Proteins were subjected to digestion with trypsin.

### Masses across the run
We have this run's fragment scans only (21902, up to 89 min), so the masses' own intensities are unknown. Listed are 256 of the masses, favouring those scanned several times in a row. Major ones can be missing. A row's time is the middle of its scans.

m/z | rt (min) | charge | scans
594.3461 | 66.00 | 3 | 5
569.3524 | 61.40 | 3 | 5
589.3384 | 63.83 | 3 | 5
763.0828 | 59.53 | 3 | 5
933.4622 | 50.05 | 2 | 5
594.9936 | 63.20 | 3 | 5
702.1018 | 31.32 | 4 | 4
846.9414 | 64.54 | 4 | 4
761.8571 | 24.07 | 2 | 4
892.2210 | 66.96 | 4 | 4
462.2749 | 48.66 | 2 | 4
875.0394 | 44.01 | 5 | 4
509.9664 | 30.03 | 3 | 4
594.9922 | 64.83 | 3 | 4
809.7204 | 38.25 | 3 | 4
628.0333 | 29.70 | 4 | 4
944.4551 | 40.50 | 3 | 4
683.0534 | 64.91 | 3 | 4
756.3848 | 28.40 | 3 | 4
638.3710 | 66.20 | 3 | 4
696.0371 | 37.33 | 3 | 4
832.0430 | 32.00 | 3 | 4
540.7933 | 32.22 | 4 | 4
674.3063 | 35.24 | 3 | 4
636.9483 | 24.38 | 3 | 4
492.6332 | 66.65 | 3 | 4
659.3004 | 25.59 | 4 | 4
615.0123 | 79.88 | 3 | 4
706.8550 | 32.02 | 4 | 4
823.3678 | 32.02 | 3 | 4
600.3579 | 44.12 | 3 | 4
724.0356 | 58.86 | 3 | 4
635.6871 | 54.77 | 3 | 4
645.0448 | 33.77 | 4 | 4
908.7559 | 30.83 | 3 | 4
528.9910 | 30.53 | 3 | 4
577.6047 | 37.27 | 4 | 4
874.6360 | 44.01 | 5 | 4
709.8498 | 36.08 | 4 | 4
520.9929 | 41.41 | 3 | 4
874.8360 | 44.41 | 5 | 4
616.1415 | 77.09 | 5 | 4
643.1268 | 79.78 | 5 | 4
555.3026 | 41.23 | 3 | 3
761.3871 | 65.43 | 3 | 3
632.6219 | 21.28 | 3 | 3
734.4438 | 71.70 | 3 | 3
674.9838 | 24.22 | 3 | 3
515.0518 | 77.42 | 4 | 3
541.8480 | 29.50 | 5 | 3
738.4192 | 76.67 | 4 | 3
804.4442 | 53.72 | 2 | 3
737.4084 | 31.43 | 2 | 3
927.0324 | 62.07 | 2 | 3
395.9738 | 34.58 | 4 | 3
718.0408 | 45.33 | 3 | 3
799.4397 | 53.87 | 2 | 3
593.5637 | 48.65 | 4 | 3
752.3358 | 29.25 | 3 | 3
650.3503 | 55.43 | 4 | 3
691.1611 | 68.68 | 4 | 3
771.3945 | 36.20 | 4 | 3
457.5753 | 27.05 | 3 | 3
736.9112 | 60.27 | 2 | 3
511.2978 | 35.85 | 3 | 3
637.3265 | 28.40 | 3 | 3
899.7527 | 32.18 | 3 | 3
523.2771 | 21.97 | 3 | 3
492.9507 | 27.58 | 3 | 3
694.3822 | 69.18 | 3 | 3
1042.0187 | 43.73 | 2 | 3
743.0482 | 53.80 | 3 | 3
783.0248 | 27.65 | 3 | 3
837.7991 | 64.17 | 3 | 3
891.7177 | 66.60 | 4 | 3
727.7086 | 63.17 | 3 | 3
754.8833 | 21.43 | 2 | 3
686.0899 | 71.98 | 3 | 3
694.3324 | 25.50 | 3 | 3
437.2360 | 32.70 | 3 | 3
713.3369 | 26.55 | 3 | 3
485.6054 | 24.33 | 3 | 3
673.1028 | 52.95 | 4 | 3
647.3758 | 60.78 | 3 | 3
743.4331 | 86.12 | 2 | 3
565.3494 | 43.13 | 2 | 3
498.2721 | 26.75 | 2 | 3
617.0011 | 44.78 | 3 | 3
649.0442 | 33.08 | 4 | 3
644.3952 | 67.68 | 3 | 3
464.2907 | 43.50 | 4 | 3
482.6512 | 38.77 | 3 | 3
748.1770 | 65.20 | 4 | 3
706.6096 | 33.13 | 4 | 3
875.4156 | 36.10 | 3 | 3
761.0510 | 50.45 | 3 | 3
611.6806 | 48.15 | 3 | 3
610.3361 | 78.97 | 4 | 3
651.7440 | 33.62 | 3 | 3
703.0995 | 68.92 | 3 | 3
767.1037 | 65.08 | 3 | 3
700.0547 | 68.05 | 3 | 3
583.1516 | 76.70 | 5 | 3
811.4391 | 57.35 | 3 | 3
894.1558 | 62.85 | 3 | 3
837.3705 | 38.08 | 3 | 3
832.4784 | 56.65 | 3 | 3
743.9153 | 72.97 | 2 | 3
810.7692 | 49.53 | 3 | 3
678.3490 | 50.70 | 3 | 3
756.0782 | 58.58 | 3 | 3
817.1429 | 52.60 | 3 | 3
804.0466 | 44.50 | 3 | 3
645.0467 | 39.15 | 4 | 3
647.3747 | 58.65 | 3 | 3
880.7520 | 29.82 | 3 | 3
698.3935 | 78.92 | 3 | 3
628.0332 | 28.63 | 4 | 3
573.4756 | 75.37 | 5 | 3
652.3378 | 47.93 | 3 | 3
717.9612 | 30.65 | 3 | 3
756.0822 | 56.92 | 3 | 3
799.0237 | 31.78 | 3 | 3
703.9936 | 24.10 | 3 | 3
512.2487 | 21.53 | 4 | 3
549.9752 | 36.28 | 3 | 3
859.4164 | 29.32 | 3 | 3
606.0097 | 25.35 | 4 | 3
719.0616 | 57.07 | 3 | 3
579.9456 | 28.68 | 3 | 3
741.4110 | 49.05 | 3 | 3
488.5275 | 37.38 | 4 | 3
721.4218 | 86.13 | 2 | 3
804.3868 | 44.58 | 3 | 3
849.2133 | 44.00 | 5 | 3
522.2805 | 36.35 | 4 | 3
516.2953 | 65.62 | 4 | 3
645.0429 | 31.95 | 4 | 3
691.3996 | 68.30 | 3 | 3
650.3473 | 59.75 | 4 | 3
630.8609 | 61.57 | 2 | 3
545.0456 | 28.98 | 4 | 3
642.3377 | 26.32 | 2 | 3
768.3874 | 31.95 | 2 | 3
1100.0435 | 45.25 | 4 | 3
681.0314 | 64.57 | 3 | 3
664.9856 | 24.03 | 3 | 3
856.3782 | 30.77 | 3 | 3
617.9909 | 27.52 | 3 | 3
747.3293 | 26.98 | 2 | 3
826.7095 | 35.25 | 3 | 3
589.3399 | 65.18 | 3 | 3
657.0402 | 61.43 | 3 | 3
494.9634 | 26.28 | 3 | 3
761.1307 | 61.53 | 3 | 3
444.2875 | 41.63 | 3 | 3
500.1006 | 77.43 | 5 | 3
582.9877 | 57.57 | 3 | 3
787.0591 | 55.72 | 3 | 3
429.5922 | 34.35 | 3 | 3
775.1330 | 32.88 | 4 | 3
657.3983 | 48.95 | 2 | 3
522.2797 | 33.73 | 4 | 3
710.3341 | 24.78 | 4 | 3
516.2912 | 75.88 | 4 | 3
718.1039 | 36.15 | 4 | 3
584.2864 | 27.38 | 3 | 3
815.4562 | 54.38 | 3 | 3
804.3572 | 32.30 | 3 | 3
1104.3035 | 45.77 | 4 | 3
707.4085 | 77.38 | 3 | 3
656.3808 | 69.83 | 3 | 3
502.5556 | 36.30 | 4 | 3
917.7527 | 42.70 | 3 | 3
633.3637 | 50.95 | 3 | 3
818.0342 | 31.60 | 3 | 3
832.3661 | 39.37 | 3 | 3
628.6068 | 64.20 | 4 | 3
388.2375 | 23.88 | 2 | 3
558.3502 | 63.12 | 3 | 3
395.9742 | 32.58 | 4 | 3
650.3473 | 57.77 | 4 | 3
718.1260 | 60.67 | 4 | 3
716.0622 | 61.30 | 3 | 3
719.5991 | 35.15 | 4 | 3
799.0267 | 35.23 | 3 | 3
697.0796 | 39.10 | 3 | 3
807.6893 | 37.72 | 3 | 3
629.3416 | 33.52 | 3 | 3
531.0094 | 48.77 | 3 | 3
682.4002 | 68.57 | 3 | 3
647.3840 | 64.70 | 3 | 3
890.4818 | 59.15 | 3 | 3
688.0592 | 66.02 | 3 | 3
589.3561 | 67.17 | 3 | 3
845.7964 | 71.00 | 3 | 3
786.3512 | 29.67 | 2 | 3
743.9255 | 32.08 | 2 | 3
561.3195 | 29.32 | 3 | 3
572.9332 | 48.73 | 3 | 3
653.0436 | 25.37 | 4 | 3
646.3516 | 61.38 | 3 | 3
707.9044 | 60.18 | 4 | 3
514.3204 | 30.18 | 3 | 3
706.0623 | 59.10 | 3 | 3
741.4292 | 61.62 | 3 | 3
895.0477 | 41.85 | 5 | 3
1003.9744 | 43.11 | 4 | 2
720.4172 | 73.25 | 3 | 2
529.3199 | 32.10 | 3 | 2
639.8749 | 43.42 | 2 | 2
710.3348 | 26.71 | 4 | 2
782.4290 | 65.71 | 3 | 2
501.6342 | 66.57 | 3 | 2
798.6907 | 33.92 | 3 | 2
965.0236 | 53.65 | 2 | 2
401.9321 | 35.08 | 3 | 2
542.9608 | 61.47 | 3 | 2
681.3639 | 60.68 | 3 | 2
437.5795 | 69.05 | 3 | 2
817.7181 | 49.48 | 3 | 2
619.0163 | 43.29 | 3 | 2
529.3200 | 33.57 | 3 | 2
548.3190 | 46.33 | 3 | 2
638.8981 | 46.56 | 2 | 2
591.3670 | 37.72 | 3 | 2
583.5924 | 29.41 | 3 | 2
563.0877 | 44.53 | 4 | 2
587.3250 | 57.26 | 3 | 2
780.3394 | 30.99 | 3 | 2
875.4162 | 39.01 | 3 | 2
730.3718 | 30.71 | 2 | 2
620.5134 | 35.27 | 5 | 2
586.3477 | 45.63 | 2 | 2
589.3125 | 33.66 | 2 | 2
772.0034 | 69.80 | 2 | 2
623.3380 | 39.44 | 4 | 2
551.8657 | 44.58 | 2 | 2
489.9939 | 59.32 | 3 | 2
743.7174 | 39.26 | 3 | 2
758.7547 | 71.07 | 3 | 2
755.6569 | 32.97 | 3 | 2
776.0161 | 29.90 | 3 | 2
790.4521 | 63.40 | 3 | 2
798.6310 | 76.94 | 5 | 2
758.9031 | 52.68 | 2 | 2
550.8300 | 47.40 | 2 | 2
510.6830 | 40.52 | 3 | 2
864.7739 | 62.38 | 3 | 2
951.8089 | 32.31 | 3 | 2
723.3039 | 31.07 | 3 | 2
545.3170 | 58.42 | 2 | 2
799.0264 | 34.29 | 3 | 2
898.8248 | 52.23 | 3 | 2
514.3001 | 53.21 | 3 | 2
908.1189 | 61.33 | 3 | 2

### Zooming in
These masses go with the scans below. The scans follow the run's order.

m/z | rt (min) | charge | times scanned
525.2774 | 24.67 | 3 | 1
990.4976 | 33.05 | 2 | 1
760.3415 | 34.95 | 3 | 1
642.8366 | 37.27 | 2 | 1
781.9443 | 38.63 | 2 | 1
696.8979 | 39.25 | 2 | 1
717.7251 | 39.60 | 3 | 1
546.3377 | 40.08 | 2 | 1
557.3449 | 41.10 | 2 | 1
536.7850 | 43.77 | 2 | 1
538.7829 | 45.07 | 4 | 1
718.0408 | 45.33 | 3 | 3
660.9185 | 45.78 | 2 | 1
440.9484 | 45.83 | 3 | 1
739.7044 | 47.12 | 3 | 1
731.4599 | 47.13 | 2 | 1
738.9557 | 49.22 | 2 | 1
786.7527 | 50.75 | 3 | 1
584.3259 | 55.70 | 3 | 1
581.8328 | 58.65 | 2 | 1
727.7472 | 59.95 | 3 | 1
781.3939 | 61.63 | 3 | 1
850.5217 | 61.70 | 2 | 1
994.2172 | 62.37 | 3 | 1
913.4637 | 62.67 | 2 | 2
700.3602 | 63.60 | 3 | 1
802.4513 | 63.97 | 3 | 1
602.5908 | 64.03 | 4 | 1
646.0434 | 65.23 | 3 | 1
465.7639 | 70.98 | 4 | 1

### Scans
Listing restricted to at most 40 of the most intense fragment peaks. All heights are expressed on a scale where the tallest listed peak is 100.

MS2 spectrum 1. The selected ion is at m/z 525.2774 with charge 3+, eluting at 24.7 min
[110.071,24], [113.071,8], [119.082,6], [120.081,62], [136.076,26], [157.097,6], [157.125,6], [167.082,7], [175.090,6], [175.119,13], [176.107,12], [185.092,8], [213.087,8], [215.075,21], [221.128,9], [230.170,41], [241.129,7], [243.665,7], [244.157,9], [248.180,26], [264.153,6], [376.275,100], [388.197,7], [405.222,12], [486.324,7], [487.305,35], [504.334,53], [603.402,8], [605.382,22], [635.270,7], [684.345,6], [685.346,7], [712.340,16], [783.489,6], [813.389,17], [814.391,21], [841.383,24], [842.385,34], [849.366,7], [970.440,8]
Ions assigned: y1 +K(+229.16) (376.275); y2 +Q (504.334); y3 +T (605.382); b3 +FTR (405.222); b6 +YSG (712.340); b7 +E (841.383); y2-H2O (486.324); y2-NH3 (487.305); y2-NH3^2+ (244.157); b3-NH3 (388.197); a2 (221.128); a6 (684.345); a7 (813.389); imm. F (120.081); imm. Y (136.076); tag ion (230.170)
Likeliest peptide: FTRYSGEQTQK(+229.16) (prob. 0.99)

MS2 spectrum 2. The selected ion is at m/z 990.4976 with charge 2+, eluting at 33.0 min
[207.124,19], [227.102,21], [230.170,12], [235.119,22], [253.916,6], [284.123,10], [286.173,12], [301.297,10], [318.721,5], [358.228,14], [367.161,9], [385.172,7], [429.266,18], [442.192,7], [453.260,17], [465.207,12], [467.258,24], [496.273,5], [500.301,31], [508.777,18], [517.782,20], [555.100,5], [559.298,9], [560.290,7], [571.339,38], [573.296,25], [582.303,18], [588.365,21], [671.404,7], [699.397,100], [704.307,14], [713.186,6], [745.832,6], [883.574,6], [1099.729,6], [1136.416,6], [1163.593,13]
Ions assigned: y7 (704.307); b1 +(+229.16)-Q (358.228); b2 +A (429.266); b3 +A (500.301); b4 +A (571.339); b5 +Q (699.397); b8^2+ +PHT (517.782); b9 +E (1163.593); b9^2+ (582.303); b8-H2O^2+ (508.777); b9-H2O^2+ (573.296); a5 (671.404); int. PH-CO (207.124); int. PE (227.102); int. PH (235.119); int. PEG (284.123); int. PEGT (385.172); int. PHTE (465.207); tag ion (230.170)
Likeliest peptide: (+229.16)-QAAAQPHTEIPEGTTAE (prob. 0.99)

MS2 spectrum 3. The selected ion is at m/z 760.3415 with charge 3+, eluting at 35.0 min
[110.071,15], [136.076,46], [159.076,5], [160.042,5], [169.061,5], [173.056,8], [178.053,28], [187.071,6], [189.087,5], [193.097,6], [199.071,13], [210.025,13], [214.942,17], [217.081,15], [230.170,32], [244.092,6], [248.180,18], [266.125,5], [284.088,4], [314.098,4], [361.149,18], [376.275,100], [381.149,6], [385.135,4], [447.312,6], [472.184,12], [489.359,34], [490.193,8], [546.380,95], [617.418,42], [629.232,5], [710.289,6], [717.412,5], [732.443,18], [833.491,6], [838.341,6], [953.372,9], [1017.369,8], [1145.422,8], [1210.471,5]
Ions assigned: nothing assigned
Likeliest peptide: unassigned

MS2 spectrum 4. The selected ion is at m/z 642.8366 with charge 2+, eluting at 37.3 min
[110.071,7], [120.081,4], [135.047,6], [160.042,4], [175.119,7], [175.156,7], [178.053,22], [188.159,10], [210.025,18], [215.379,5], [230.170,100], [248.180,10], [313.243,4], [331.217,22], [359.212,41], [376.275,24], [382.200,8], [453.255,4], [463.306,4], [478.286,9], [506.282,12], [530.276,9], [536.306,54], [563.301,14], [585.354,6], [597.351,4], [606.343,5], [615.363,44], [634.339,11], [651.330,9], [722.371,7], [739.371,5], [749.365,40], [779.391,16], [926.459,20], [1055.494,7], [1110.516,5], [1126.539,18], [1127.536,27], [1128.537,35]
Ions assigned: y1 +K(+229.16) (376.275); y2 +C(+57.02) (536.306); y3 +D (651.330); y4 +A (722.371); y5 +G (779.391); y6 +F (926.459); b1 +(+229.16)-E (359.212); b2 +F (506.282); b3 +G (563.301); b4 +A (634.339); b5 +D (749.365); a1 (331.217); a2 (478.286); a4 (606.343); imm. F (120.081); tag ion (230.170)
Likeliest peptide: (+229.16)-EFGADC(+57.02)K(+229.16) (prob. 0.99)

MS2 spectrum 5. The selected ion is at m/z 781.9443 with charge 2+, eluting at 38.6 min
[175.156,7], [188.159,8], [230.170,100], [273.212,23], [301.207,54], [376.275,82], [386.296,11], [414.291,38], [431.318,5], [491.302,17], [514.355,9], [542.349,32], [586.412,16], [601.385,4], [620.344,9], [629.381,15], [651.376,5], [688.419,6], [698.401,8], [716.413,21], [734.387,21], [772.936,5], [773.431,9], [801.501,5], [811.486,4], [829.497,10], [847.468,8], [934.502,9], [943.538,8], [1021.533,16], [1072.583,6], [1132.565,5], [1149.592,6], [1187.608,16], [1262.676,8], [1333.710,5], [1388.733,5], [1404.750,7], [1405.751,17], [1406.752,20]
Ions assigned: y1 +K(+229.16) (376.275); y2 +D (491.302); y3 +E (620.344); y4 +N (734.387); y5 +I (847.468); y6 +S (934.502); y7 +S (1021.533); y8 +Q (1149.592); y9 +L (1262.676); b1 +(+229.16)-A (301.207); b2 +L (414.291); b3 +Q (542.349); b4 +S (629.381); b5 +S (716.413); b6 +I (829.497); b7 +N (943.538); b8 +E (1072.583); b9 +D (1187.608); y8-NH3 (1132.565); b5-H2O (698.401); b6-H2O (811.486); a1 (273.212); a2 (386.296); a3 (514.355); a4 (601.385); a5 (688.419); a6 (801.501); parent-H2O^2+ (772.936); parent-NH3^2+ (773.431); tag ion (230.170)
Likeliest peptide: (+229.16)-ALQSSINEDK(+229.16) (prob. 0.99)

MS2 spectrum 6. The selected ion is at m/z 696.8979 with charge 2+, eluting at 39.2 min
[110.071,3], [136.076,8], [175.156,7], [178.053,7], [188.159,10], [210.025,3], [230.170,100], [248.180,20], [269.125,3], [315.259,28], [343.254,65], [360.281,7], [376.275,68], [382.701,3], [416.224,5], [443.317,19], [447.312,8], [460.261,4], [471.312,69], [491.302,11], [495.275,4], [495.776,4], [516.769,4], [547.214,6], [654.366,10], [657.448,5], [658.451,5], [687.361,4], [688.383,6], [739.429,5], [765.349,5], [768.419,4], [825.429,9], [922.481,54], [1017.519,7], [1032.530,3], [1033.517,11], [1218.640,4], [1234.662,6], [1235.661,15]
Ions assigned: y1 +K(+229.16) (376.275); y2 +D (491.302); y3 +Y (654.366); y5 +GN (825.429); y6 +P (922.481); b1 +(+229.16)-L (343.254); b2 +Q (471.312); b5 +PGN (739.429); b7 +YD (1017.519); y7-H2O (1032.530); y7-NH3 (1033.517); y7-H2O^2+ (516.769); a1 (315.259); a2 (443.317); parent-NH3^2+ (688.383); int. PGN (269.125); int. PGNYD (547.214); imm. Y (136.076); tag ion (230.170)
Likeliest peptide: (+229.16)-LQPGNYDK(+229.16) (prob. 0.99)

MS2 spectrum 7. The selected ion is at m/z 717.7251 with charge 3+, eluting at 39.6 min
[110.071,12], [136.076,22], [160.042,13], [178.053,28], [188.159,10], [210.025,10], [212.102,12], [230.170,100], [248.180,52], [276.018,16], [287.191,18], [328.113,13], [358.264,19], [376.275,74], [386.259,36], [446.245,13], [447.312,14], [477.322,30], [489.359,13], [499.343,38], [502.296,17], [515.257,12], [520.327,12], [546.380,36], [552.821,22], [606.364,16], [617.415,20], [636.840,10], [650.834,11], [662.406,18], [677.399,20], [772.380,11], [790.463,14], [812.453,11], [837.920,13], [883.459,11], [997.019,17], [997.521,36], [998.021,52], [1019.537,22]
Ions assigned: y1 +K(+229.16) (376.275); y2 +T (477.322); y3 +E (606.364); y4 +A (677.399); y7 +PNM (1019.537); y13^2+ (883.459); b1 +(+229.16)-G (287.191); b2 +V (386.259); b3 +I (499.343); b4 +Y (662.406); b5 +Q (790.463); b7^2+ +GR (502.296); b13^2+ (837.920); a2 (358.264); imm. Y (136.076); tag ion (230.170)
Likeliest peptide: (+229.16)-GVIYQGREPNMAETK(+229.16) (prob. 0.99)

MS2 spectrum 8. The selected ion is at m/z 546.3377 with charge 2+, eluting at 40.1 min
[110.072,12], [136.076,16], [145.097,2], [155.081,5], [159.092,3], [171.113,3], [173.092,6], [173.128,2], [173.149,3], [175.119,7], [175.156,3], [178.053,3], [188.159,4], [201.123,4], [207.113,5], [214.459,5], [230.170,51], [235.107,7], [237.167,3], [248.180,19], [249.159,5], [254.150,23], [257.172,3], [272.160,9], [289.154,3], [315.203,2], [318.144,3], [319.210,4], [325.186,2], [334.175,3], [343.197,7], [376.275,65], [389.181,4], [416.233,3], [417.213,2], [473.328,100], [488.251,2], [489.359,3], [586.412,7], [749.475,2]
Ions assigned: y1 +K(+229.16) (376.275); y2 +P (473.328); y3 +I (586.412); y4 +Y (749.475); b2 +AT (173.092); b3 +V (272.160); b4 +A (343.197); b2-H2O (155.081); b3-H2O (254.150); b4-H2O (325.186); b5-H2O (488.251); a2 (145.097); a4 (315.203); int. VA (171.113); int. TV-CO (173.128); int. TV (201.123); int. AY-CO (207.113); int. AY (235.107); int. VAY (334.175); imm. Y (136.076); tag ion (230.170)
Likeliest peptide: ATVAYIPK(+229.16) (prob. 0.99)

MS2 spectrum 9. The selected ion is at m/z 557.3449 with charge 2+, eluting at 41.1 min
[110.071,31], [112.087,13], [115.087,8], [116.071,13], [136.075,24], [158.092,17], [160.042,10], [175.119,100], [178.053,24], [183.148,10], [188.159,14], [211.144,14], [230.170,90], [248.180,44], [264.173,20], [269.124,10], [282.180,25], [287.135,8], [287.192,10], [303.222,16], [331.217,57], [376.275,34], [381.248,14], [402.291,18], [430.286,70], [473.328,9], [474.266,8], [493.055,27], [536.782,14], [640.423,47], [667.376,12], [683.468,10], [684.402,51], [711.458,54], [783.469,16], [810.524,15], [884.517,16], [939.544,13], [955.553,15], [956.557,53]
Ions assigned: y1 +R (175.119); y4 +AVE (474.266); y6 +PL (684.402); y7 +V (783.469); b1 +(+229.16)-T (331.217); b2 +V (430.286); b4 +PL (640.423); b5 +A (711.458); b6 +V (810.524); y1-NH3 (158.092); y2-NH3 (287.135); y6-NH3 (667.376); a1 (303.222); a2 (402.291); a5 (683.468); int. PL-CO (183.148); int. PL (211.144); int. PLA (282.180); int. VPLA (381.248); imm. R-NH3 (112.087); tag ion (230.170)
Likeliest peptide: (+229.16)-TVPLAVER (prob. 0.99)

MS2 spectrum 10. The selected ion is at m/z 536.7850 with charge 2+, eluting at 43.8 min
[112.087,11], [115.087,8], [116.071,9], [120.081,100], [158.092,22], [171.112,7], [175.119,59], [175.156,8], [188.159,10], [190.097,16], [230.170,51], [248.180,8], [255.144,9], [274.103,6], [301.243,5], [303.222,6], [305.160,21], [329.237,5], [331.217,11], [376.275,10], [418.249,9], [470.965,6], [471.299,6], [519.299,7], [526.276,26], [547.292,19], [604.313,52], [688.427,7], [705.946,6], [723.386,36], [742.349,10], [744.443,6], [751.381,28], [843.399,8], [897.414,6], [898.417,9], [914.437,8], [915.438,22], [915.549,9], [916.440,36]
Ions assigned: y1 +R (175.119); y4 +GFF (526.276); y6 +SE (742.349); b1 +(+229.16)-T (331.217); b2 +S (418.249); b3 +E (547.292); b4 +G (604.313); b5 +F (751.381); y1-NH3 (158.092); y2-NH3 (305.160); a1 (303.222); a3 (519.299); a5 (723.386); int. SEG (274.103); imm. R-NH3 (112.087); imm. F (120.081); tag ion (230.170)
Likeliest peptide: (+229.16)-TSEGFFR (prob. 0.99)

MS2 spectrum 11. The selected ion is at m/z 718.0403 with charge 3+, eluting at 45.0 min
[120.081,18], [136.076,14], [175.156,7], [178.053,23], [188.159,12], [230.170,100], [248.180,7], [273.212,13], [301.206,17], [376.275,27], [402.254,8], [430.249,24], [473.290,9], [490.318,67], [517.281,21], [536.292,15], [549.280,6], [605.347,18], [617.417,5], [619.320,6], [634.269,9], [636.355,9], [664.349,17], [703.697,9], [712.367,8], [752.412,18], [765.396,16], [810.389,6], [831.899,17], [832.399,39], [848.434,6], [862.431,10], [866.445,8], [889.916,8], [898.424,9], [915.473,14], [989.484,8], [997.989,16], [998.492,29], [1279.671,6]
Ions assigned: y1 +K(+229.16) (376.275); y2 +N (490.318); y3 +D (605.347); y4 +F (752.412); y5 +Y (915.473); y6^2+ +R (536.292); b1 +(+229.16)-A (301.206); b2 +E (430.249); b3 +S (517.281); b4 +F (664.349); b5 +T (765.396); b6 +T (866.445); b9^2+ +TNR (619.320); b12^2+ +YFD (831.899); y2-NH3 (473.290); b6-H2O (848.434); a1 (273.212); a2 (402.254); a4 (636.355); parent-NH3^3+ (712.367); imm. F (120.081); imm. Y (136.076); tag ion (230.170)
Likeliest peptide: (+229.16)-AESFTTTNRYFDNK(+229.16) (prob. 0.99)

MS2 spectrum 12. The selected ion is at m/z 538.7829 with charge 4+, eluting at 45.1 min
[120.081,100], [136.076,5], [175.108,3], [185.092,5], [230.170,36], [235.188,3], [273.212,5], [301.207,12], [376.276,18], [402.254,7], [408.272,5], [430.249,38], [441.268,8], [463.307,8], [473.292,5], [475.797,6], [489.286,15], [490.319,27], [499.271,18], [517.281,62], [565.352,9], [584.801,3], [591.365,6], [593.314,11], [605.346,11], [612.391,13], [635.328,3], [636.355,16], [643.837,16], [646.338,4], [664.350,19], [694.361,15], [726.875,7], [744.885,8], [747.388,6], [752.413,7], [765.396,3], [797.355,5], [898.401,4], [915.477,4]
Same neutral mass as scan 11, in a different charge state and at about the same time. Recurring here: scan 11's b3, b4, b5, y1, y2, y3, y4 and y5.
Ions assigned: y1 +K(+229.16) (376.276); y2 +N (490.319); y3 +D (605.346); y4 +F (752.413); y5 +Y (915.477); y7^2+ +NR (593.314); y8^2+ +T (643.837); y9^2+ +T (694.361); y10^2+ +T (744.885); b1 +(+229.16)-A (301.207); b2 +E (430.249); b3 +S (517.281); b4 +F (664.350); b5 +T (765.396); y2-NH3 (473.292); y7-NH3^2+ (584.801); y8-NH3^2+ (635.328); b3-H2O (499.271); b4-H2O (646.338); b5-H2O (747.388); a1 (273.212); a2 (402.254); a3 (489.286); a4 (636.355); imm. F (120.081); imm. Y (136.076); tag ion (230.170)
Likeliest peptide: (+229.16)-AESFTTTNRYFDNK(+229.16) (prob. 0.99)

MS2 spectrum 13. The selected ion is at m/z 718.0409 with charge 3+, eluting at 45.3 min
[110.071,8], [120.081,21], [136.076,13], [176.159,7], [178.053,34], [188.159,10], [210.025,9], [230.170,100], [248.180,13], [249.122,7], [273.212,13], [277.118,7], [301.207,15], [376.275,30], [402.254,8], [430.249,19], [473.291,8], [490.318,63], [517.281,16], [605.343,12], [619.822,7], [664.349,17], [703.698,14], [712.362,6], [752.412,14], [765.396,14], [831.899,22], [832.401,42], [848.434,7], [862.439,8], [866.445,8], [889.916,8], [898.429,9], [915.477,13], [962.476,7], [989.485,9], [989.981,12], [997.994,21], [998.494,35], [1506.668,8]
The same neutral mass as scan 12, at another charge and at about the same time. Shared peaks include scan 12's b3, b4, b5, y1, y2, y3, y4 and y5.
Ions assigned: y1 +K(+229.16) (376.275); y2 +N (490.318); y3 +D (605.343); y4 +F (752.412); y5 +Y (915.477); b1 +(+229.16)-A (301.207); b2 +E (430.249); b3 +S (517.281); b4 +F (664.349); b5 +T (765.396); b6 +T (866.445); b12^2+ (831.899); y2-NH3 (473.291); b6-H2O (848.434); a1 (273.212); a2 (402.254); parent-NH3^3+ (712.362); int. FT (249.122); imm. F (120.081); imm. Y (136.076); tag ion (230.170); b12^2+ isotope (832.401)
Likeliest peptide: (+229.16)-AESFTTTNRYFDNK(+229.16) (prob. 0.99)

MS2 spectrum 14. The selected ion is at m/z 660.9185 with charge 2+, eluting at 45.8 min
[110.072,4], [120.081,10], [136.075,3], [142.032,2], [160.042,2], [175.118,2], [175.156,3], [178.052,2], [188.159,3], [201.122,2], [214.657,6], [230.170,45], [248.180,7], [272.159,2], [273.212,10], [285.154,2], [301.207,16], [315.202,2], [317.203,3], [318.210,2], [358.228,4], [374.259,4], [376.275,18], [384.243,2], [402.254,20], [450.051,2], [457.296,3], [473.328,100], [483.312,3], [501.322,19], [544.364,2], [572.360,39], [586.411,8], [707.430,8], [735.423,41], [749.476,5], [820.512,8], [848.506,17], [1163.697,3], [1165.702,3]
Against scan 8, this peptide measures about 229.16 Da heavier. The peaks in common include that scan's y1, y2, y3 and y4. Shifted by that mass: that scan's b2 to 402.254, b3 to 501.322, b4 to 572.360.
Ions assigned: y1 +K(+229.16) (376.275); y2 +P (473.328); y3 +I (586.411); y4 +Y (749.476); y5 +A (820.512); b1 +(+229.16)-A (301.207); b2 +T (402.254); b3 +V (501.322); b4 +A (572.360); b5 +Y (735.423); b6 +I (848.506); b2-H2O (384.243); b3-H2O (483.312); a1 (273.212); a2 (374.259); a4 (544.364); a5 (707.430); int. TV (201.122); int. TVA (272.159); imm. Y (136.075); tag ion (230.170)
Likeliest peptide: (+229.16)-ATVAYIPK(+229.16) (prob. 0.99)

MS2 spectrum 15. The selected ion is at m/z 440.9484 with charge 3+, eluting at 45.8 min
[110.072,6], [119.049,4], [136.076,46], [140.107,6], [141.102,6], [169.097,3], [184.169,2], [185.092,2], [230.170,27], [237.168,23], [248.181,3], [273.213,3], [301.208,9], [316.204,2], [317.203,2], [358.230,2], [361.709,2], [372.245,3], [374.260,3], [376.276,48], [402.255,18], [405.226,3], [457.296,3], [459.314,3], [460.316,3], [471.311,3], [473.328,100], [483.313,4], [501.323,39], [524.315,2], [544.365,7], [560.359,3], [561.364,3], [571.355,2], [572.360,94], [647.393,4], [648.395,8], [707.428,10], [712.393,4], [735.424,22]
Same neutral mass as scan 14, in a different charge state and at about the same time. The peaks in common include scan 14's b1, b2, b3, b4, b5, y1 and y2.
Ions assigned: y1 +K(+229.16) (376.276); y2 +P (473.328); y2^2+ (237.168); b1 +(+229.16)-A (301.208); b2 +T (402.255); b3 +V (501.323); b4 +A (572.360); b5 +Y (735.424); b3-H2O (483.313); a1 (273.213); a2 (374.260); a4 (544.365); a5 (707.428); imm. Y (136.076); tag ion (230.170)
Likeliest peptide: (+229.16)-ATVAYIPK(+229.16) (prob. 0.99)

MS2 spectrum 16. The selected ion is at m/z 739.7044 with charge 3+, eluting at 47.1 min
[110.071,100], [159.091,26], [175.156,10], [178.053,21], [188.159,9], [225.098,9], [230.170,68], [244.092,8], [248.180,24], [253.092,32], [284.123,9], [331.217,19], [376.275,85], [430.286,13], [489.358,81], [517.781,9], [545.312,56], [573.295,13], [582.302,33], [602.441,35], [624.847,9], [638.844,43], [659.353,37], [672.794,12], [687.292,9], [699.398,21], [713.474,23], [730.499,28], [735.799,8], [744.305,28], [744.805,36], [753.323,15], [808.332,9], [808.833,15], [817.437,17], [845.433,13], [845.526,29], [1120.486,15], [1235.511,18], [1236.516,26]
Ions assigned: y1 +K(+229.16) (376.275); y2 +L (489.358); y3 +I (602.441); y4 +Q (730.499); y5 +D (845.526); b1 +(+229.16)-T (331.217); b2 +V (430.286); b3 +D (545.312); b4 +N (659.353); b5 +W (845.433); b7 +C(+57.02)D (1120.486); b8 +D (1235.511); b10^2+ +HD (744.305); b11^2+ +Q (808.332); y4-NH3 (713.474); a5 (817.437); int. DH-CO (225.098); int. DQ (244.092); int. DH (253.092); imm. H (110.071); imm. W (159.091); tag ion (230.170); b10^2+ isotope (744.805); b11^2+ isotope (808.833); b8 isotope (1236.516)
Likeliest peptide: (+229.16)-TVDNWC(+57.02)DDHDQILK(+229.16) (prob. 0.99)

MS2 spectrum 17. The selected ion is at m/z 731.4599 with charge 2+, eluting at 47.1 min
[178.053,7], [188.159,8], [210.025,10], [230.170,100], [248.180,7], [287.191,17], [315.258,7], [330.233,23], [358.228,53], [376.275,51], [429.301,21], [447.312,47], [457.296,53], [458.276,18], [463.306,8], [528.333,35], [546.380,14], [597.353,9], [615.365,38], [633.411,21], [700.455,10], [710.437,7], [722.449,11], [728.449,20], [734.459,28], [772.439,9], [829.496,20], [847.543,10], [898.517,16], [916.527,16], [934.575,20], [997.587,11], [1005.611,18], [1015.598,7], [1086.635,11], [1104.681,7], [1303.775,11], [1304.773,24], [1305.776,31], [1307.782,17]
Ions assigned: y1 +K(+229.16) (376.275); y2 +A (447.312); y3 +V (546.380); y4 +S (633.411); y5 +T (734.459); y6 +L (847.543); y7 +S (934.575); y8 +A (1005.611); y9 +V (1104.681); b1 +(+229.16)-G (287.191); b2 +A (358.228); b3 +V (457.296); b4 +A (528.333); b5 +S (615.365); b6 +L (728.449); b7 +T (829.496); b8 +S (916.527); b9 +V (1015.598); b10 +A (1086.635); b5-H2O (597.353); b6-H2O (710.437); b8-H2O (898.517); b9-H2O (997.587); a2 (330.233); a3 (429.301); a6 (700.455); parent-H2O^2+ (722.449); tag ion (230.170)
Likeliest peptide: (+229.16)-GAVASLTSVAK(+229.16) (prob. 0.90)

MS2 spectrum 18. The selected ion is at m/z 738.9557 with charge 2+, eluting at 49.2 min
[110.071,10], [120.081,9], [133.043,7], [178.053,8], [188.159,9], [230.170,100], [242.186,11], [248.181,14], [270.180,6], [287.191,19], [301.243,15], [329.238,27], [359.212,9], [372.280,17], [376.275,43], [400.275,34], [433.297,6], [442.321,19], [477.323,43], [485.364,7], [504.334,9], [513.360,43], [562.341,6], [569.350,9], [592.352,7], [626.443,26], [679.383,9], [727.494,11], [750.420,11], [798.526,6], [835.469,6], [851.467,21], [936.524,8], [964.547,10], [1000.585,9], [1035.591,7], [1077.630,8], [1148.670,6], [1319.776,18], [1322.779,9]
Ions assigned: y1 +K(+229.16) (376.275); y3 +GA (504.334); b1 +(+229.16)-V (329.238); b2 +I (442.321); a1 (301.243); imm. C(cam) (133.043); tag ion (230.170)
Likeliest peptide: (+229.16)-VIVTGC(+57.02)LGAK(+229.16) picked at isotope +1 (prob. 0.50)

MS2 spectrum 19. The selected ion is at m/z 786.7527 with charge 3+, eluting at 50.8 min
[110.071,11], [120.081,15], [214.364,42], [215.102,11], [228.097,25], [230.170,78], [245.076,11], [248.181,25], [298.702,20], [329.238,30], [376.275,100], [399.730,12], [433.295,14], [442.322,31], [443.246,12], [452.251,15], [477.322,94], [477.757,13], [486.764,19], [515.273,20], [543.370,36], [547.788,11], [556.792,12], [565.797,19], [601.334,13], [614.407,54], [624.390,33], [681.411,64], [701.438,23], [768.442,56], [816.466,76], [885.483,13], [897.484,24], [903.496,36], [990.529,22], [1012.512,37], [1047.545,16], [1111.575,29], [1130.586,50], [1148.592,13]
Ions assigned: y1 +K(+229.16) (376.275); y2 +T (477.322); y3 +F (624.390); y4 +G (681.411); y5 +S (768.442); y6 +E (897.484); y7 +D (1012.512); y8 +V (1111.575); b1 +(+229.16)-V (329.238); b2 +I (442.322); b3 +T (543.370); b4 +A (614.407); b5 +S (701.438); b6 +D (816.466); b7 +S (903.496); b8 +S (990.529); b9 +G (1047.545); b10 +T (1148.592); b7-H2O (885.483); b10-H2O (1130.586); int. VD (215.102); int. DE (245.076); imm. F (120.081); tag ion (230.170)
Likeliest peptide: (+229.16)-VITASDSSGTVVDESGFTK(+229.16) (prob. 0.99)

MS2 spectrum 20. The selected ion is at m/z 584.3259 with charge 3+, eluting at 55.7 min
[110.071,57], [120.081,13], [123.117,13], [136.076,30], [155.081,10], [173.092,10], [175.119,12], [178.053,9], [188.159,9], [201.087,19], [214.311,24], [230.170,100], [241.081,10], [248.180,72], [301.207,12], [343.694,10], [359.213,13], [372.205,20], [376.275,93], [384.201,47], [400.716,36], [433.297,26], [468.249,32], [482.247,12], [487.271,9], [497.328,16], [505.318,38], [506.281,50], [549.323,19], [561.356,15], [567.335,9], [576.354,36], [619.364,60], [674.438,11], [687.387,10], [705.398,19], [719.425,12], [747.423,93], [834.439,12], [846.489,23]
Ions assigned: y1 +K(+229.16) (376.275); y2 +E (505.318); y3 +A (576.354); y4 +E (705.398); y5 +E (834.439); b1 +(+229.16)-E (359.213); b2 +F (506.281); b3 +I (619.364); b4 +Q (747.423); b5 +V (846.489); y4-H2O (687.387); a4 (719.425); int. AE-CO (173.092); int. AE (201.087); imm. F (120.081); tag ion (230.170)
Likeliest peptide: (+229.16)-EFIQVAEEAEK(+229.16) (prob. 0.99)

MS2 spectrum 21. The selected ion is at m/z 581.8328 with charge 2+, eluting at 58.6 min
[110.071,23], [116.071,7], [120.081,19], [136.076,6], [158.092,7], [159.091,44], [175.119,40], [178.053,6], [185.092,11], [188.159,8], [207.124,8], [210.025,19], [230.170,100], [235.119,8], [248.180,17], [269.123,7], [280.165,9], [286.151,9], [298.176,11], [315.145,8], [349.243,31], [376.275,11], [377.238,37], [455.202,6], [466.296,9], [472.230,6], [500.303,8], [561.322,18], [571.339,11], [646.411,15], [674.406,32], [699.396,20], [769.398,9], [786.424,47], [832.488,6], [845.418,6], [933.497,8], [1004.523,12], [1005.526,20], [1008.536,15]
Ions assigned: y1 +R (175.119); y6 (786.424); b1 +(+229.16)-F (377.238); b3 +PS (561.322); b4 +L (674.406); y1-NH3 (158.092); y2-NH3 (286.151); y3-NH3 (472.230); y6-NH3 (769.398); a1 (349.243); a4 (646.411); int. PS (185.092); int. PSL-H2O (280.165); int. PSL (298.176); int. WQ (315.145); imm. F (120.081); imm. W (159.091); tag ion (230.170)
Likeliest peptide: (+229.16)-FPSLWQR (prob. 0.98)

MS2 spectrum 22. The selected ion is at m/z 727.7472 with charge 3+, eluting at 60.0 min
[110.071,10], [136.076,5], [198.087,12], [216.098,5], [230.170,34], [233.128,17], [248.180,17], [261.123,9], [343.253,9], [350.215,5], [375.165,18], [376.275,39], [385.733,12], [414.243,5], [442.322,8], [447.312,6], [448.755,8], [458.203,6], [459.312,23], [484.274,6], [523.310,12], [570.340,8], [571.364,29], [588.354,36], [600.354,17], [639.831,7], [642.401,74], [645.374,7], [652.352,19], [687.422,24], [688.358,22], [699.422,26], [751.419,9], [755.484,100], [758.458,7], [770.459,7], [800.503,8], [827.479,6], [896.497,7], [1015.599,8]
Ions assigned: y1 +K(+229.16) (376.275); y2 +M(+15.99) (523.310); y3 +E (652.352); y4 +V (751.419); b1 +(+229.16)-L (343.253); b2 +V (442.322); b3 +E (571.364); b4 +A (642.401); b5 +L (755.484); b7 +PY (1015.599); y2-CH4SO (459.312); y3-CH4SO (588.354); y4-CH4SO (687.422); y5-CH4SO (800.503); int. NT-H2O (198.087); int. NT (216.098); int. PY-CO (233.128); int. PY (261.123); int. PYN (375.165); imm. Y (136.076); tag ion (230.170)
Likeliest peptide: (+229.16)-LVEALPYNTSLVEM(+15.99)K(+229.16) (prob. 0.99)

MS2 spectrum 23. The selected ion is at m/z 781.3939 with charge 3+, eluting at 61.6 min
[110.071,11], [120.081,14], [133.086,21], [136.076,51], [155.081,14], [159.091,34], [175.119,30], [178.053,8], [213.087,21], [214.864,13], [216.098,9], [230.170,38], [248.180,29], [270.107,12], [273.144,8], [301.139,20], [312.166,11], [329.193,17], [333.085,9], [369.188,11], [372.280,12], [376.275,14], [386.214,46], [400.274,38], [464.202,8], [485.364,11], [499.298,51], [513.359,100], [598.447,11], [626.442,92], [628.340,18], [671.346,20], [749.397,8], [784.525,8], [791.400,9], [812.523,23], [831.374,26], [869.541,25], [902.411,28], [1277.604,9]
Ions assigned: y1 +R (175.119); y3 +PG (329.193); y4 +G (386.214); y5 +I (499.298); y7 +GD (671.346); y8 +C(+57.02) (831.374); y9 +A (902.411); b2 +(+229.16)-GL (400.274); b3 +L (513.359); b4 +I (626.442); b5 +W (812.523); b6 +G (869.541); y3-NH3 (312.166); y4-NH3 (369.188); a2 (372.280); a3 (485.364); a4 (598.447); a5 (784.525); int. GP (155.081); int. PD (213.087); int. SQ (216.098); int. GPD (270.107); int. C(+57.02)GD (333.085); imm. W (159.091); tag ion (230.170)
Likeliest peptide: (+229.16)-GLLIWGPDSGSQAC(+57.02)GDIGPGR (prob. 0.99)

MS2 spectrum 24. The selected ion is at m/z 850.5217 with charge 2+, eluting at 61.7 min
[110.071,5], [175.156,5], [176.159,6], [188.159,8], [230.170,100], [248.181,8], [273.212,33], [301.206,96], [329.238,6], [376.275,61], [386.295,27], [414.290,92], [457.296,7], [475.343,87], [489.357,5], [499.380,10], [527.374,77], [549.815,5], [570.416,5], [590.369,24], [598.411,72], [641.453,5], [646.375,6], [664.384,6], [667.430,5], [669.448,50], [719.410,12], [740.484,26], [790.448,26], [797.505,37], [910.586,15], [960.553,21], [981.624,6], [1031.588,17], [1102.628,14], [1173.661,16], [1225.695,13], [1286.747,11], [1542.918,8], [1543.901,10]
Ions assigned: y1 +K(+229.16) (376.275); y2 +V (475.343); y3 +D (590.369); y4 +E (719.410); y5 +A (790.448); y7 +GI (960.553); y8 +A (1031.588); y9 +A (1102.628); y10 +A (1173.661); y11 +L (1286.747); b1 +(+229.16)-A (301.206); b2 +I (414.290); b3 +L (527.374); b4 +A (598.411); b5 +A (669.448); b6 +A (740.484); b7 +G (797.505); b8 +I (910.586); b9 +A (981.624); b11 +ED (1225.695); a1 (273.212); a2 (386.295); a3 (499.380); a4 (570.416); a5 (641.453); tag ion (230.170)
Likeliest peptide: (+229.16)-AILAAAGIAEDVK(+229.16) (prob. 0.99)

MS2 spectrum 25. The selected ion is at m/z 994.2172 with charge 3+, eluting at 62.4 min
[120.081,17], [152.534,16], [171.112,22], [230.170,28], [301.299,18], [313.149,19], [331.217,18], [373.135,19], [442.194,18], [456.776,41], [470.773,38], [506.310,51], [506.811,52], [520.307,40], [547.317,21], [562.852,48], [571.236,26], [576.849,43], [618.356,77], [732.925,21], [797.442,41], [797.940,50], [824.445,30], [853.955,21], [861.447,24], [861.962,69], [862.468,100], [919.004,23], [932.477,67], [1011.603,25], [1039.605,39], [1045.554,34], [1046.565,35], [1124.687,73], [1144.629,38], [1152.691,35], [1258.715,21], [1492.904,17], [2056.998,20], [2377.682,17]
Ions assigned: y5 (547.317); y6 +A (618.356); y8 +QD (861.447); y9 +A (932.477); y10 +I (1045.554); y11 +V (1144.629); b7^2+ (470.773); b8 +V (1039.605); b8^2+ (520.307); b9 +I (1152.691); b9^2+ (576.849); b12^2+ +PTN (732.925); b13^2+ +E (797.442); b14^2+ +E (861.962); b6-NH3 (824.445); a1 (331.217); int. AV (171.112); int. PTN (313.149); int. NEE (373.135); int. PTNE (442.194); int. PTNEE (571.236); tag ion (230.170); b13^2+ isotope (797.940); b14^2+ isotope (862.468); y10 isotope (1046.565)
Likeliest peptide: (+229.16)-EGTRPAVVIPTNEELVIAQDASRLTA picked at isotope +1 (prob. 0.90)

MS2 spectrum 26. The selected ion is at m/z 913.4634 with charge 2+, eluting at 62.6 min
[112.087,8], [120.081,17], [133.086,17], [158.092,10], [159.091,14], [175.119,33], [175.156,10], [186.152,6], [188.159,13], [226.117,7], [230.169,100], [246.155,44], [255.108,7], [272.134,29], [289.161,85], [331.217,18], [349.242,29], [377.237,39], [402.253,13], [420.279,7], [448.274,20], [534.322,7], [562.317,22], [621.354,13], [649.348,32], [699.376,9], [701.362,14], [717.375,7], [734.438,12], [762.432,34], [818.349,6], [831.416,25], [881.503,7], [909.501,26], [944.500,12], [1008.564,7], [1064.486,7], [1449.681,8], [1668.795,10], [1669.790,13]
Ions assigned: y1 +R (175.119); y2 +N (289.161); y6 (818.349); y8 +FV (1064.486); y12 (1449.681); b1 +(+229.16)-F (377.237); b2 +A (448.274); b3 +N (562.317); b4 +S (649.348); b5 +L (762.432); b6 +F (909.501); b7 +V (1008.564); y1-NH3 (158.092); y2-NH3 (272.134); a1 (349.242); a2 (420.279); a3 (534.322); a4 (621.354); a5 (734.438); a6 (881.503); imm. R-NH3 (112.087); imm. F (120.081); imm. W (159.091); tag ion (230.169)
Likeliest peptide: (+229.16)-FANSLFVNNWDNR (prob. 0.99)
Another precursor seems to contribute: (+229.16)-TAWENIIAPQLDAR (2+, m/z 914.00): y2 (246.155); b2 (402.253); y6 (699.376); b4 (717.375); b5 (831.416); b6 (944.500)

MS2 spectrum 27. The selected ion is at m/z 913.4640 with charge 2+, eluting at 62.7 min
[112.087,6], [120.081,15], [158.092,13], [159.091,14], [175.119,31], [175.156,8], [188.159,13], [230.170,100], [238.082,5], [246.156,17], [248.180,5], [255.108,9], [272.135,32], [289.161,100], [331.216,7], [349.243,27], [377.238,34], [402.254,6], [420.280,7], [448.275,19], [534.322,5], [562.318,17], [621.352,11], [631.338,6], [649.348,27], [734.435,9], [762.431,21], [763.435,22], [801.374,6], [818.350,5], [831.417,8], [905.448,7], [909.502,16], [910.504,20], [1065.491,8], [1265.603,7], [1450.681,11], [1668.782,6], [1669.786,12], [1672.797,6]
Same precursor as scan 26 and at about the same time. The peaks in common include scan 26's b2, b3, b4, b5, b6, y1, y2 and y6.
Ions assigned: y1 +R (175.119); y2 +N (289.161); y6 (818.350); b1 +(+229.16)-F (377.238); b2 +A (448.275); b3 +N (562.318); b4 +S (649.348); b5 +L (762.431); b6 +F (909.502); y1-NH3 (158.092); y2-NH3 (272.135); b4-H2O (631.338); a1 (349.243); a2 (420.280); a3 (534.322); a4 (621.352); a5 (734.435); imm. R-NH3 (112.087); imm. F (120.081); imm. W (159.091); tag ion (230.170)
Likeliest peptide: (+229.16)-FANSLFVNNWDNR (prob. 0.99)

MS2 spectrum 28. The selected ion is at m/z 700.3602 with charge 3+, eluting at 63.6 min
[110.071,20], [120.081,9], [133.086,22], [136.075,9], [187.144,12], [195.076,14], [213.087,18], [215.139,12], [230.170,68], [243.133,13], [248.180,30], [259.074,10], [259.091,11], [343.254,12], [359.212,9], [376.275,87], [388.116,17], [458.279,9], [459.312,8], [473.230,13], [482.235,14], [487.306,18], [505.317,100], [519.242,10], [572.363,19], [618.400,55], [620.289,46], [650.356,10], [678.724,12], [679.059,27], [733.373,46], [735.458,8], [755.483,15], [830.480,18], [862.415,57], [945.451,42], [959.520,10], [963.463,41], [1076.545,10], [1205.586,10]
Ions assigned: y1 +K(+229.16) (376.275); y2 +E (505.317); y3 +L (618.400); b1 +(+229.16)-E (359.212); b2 +C(+57.02) (519.242); b3 +T (620.289); b4 +L (733.373); b5 +E (862.415); b6 +T (963.463); b7 +L (1076.545); b8 +E (1205.586); y2-H2O (487.306); y5-CH4SO (830.480); y6-CH4SO (959.520); b6-H2O (945.451); int. TL-CO (187.144); int. TL (215.139); int. LE (243.133); int. EE (259.091); tag ion (230.170)
Likeliest peptide: (+229.16)-EC(+57.02)TLETLEEM(+15.99)LEK(+229.16) (prob. 0.99)

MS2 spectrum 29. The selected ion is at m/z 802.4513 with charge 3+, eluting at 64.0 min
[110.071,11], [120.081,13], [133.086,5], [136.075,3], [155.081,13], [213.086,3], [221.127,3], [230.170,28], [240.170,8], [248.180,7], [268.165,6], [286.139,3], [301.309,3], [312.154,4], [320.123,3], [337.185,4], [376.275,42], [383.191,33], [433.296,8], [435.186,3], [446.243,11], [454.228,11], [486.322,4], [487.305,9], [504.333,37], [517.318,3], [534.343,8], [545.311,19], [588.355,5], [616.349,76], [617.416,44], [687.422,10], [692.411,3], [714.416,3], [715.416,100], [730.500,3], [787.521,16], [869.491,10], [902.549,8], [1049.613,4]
Ions assigned: y1 +K(+229.16) (376.275); y2 +Q (504.333); y3 +I (617.416); y4 +I (730.500); y5 +G (787.521); y6 +D (902.549); y7 +F (1049.613); b2 +(+229.16)-SE (446.243); b3 +V (545.311); b4 +A (616.349); b5 +V (715.416); b7 +PG (869.491); y2-H2O (486.322); y2-NH3 (487.305); a3 (517.318); a4 (588.355); a5 (687.422); int. PG (155.081); int. AVP (268.165); int. GID (286.139); int. FDG (320.123); int. PGID (383.191); int. PGIDA (454.228); imm. F (120.081); tag ion (230.170)
Likeliest peptide: (+229.16)-SEVAVPGIDASTFDGIIQK(+229.16) (prob. 0.99)

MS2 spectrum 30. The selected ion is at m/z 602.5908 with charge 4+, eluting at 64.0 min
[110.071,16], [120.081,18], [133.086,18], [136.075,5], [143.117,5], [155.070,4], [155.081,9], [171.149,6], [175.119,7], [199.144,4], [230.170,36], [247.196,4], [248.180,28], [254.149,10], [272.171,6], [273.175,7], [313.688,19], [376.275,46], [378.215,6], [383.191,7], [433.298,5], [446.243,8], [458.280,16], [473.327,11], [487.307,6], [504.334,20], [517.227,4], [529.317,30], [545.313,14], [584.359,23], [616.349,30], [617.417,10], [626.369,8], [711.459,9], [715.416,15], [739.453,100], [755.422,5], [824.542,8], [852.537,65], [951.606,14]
Ions assigned: y1 +K(+229.16) (376.275); y2 +Q (504.334); y3 +I (617.417); b2 +(+229.16)-SE (446.243); b3 +V (545.313); b4 +A (616.349); b5 +V (715.416); y2-NH3 (487.307); int. VPG (254.149); int. PGID (383.191); imm. F (120.081); tag ion (230.170)
Likeliest peptide: (+229.16)-SEVAVPGIDASTFDGIIQK(+229.16) picked at isotope +2 (prob. 0.90)

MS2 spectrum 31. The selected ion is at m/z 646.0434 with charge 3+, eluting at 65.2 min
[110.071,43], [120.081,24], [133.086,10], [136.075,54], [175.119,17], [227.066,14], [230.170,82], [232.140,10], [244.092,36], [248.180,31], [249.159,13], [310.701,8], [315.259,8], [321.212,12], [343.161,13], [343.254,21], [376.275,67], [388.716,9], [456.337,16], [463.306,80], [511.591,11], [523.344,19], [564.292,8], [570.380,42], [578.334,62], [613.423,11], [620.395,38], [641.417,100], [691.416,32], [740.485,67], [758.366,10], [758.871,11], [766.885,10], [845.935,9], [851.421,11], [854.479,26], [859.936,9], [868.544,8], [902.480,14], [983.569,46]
Ions assigned: y1 +K(+229.16) (376.275); y2 +S (463.306); y3 +D (578.334); y4 +L (691.416); y5 +Y (854.479); b1 +(+229.16)-L (343.254); b2 +I (456.337); b3 +N (570.380); b4 +A (641.417); b5 +V (740.485); b6 +Q (868.544); b7 +D (983.569); a1 (315.259); a4 (613.423); int. QD (244.092); int. VQD (343.161); imm. Y (136.075); tag ion (230.170)
Likeliest peptide: (+229.16)-LINAVQDVYLDSK(+229.16) (prob. 0.99)

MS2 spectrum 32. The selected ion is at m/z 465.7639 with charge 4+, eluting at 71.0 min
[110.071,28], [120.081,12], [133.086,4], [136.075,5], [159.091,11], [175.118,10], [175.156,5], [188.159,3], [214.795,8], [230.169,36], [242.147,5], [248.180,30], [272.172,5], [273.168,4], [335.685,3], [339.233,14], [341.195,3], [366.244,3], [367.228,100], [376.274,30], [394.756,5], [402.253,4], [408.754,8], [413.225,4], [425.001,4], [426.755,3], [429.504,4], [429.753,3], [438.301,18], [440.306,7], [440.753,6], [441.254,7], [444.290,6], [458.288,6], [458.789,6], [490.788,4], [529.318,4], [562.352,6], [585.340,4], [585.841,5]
Ions assigned: nothing assigned
Likeliest peptide: unknown

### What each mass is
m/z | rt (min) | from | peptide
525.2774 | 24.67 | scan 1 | FTRYSGEQTQK(+229.16)
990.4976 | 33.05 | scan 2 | (+229.16)-QAAAQPHTEIPEGTTAE
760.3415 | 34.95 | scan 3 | unknown
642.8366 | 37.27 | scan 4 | (+229.16)-EFGADC(+57.02)K(+229.16)
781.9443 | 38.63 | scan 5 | (+229.16)-ALQSSINEDK(+229.16)
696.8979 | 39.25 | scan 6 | (+229.16)-LQPGNYDK(+229.16)
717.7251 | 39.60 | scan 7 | (+229.16)-GVIYQGREPNMAETK(+229.16)
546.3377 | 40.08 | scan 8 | ATVAYIPK(+229.16)
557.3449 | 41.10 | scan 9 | (+229.16)-TVPLAVER
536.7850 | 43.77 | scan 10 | (+229.16)-TSEGFFR
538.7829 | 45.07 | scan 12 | (+229.16)-AESFTTTNRYFDNK(+229.16)
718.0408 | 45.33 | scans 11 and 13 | (+229.16)-AESFTTTNRYFDNK(+229.16)
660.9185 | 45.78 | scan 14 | (+229.16)-ATVAYIPK(+229.16)
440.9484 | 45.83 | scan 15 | (+229.16)-ATVAYIPK(+229.16)
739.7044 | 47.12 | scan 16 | (+229.16)-TVDNWC(+57.02)DDHDQILK(+229.16)
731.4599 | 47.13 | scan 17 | (+229.16)-GAVASLTSVAK(+229.16)
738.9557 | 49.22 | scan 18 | (+229.16)-VIVTGC(+57.02)LGAK(+229.16) picked at isotope +1 (uncertain)
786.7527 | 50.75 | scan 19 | (+229.16)-VITASDSSGTVVDESGFTK(+229.16)
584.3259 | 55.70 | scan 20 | (+229.16)-EFIQVAEEAEK(+229.16)
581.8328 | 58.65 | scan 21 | (+229.16)-FPSLWQR
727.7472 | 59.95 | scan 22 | (+229.16)-LVEALPYNTSLVEM(+15.99)K(+229.16)
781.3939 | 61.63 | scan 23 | (+229.16)-GLLIWGPDSGSQAC(+57.02)GDIGPGR
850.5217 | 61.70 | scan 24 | (+229.16)-AILAAAGIAEDVK(+229.16)
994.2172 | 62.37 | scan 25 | (+229.16)-EGTRPAVVIPTNEELVIAQDASRLTA picked at isotope +1
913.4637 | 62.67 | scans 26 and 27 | (+229.16)-FANSLFVNNWDNR
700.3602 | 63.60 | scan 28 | (+229.16)-EC(+57.02)TLETLEEM(+15.99)LEK(+229.16)
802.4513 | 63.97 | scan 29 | (+229.16)-SEVAVPGIDASTFDGIIQK(+229.16)
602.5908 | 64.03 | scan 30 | (+229.16)-SEVAVPGIDASTFDGIIQK(+229.16) picked at isotope +2
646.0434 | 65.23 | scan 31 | (+229.16)-LINAVQDVYLDSK(+229.16)
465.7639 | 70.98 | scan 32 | unknown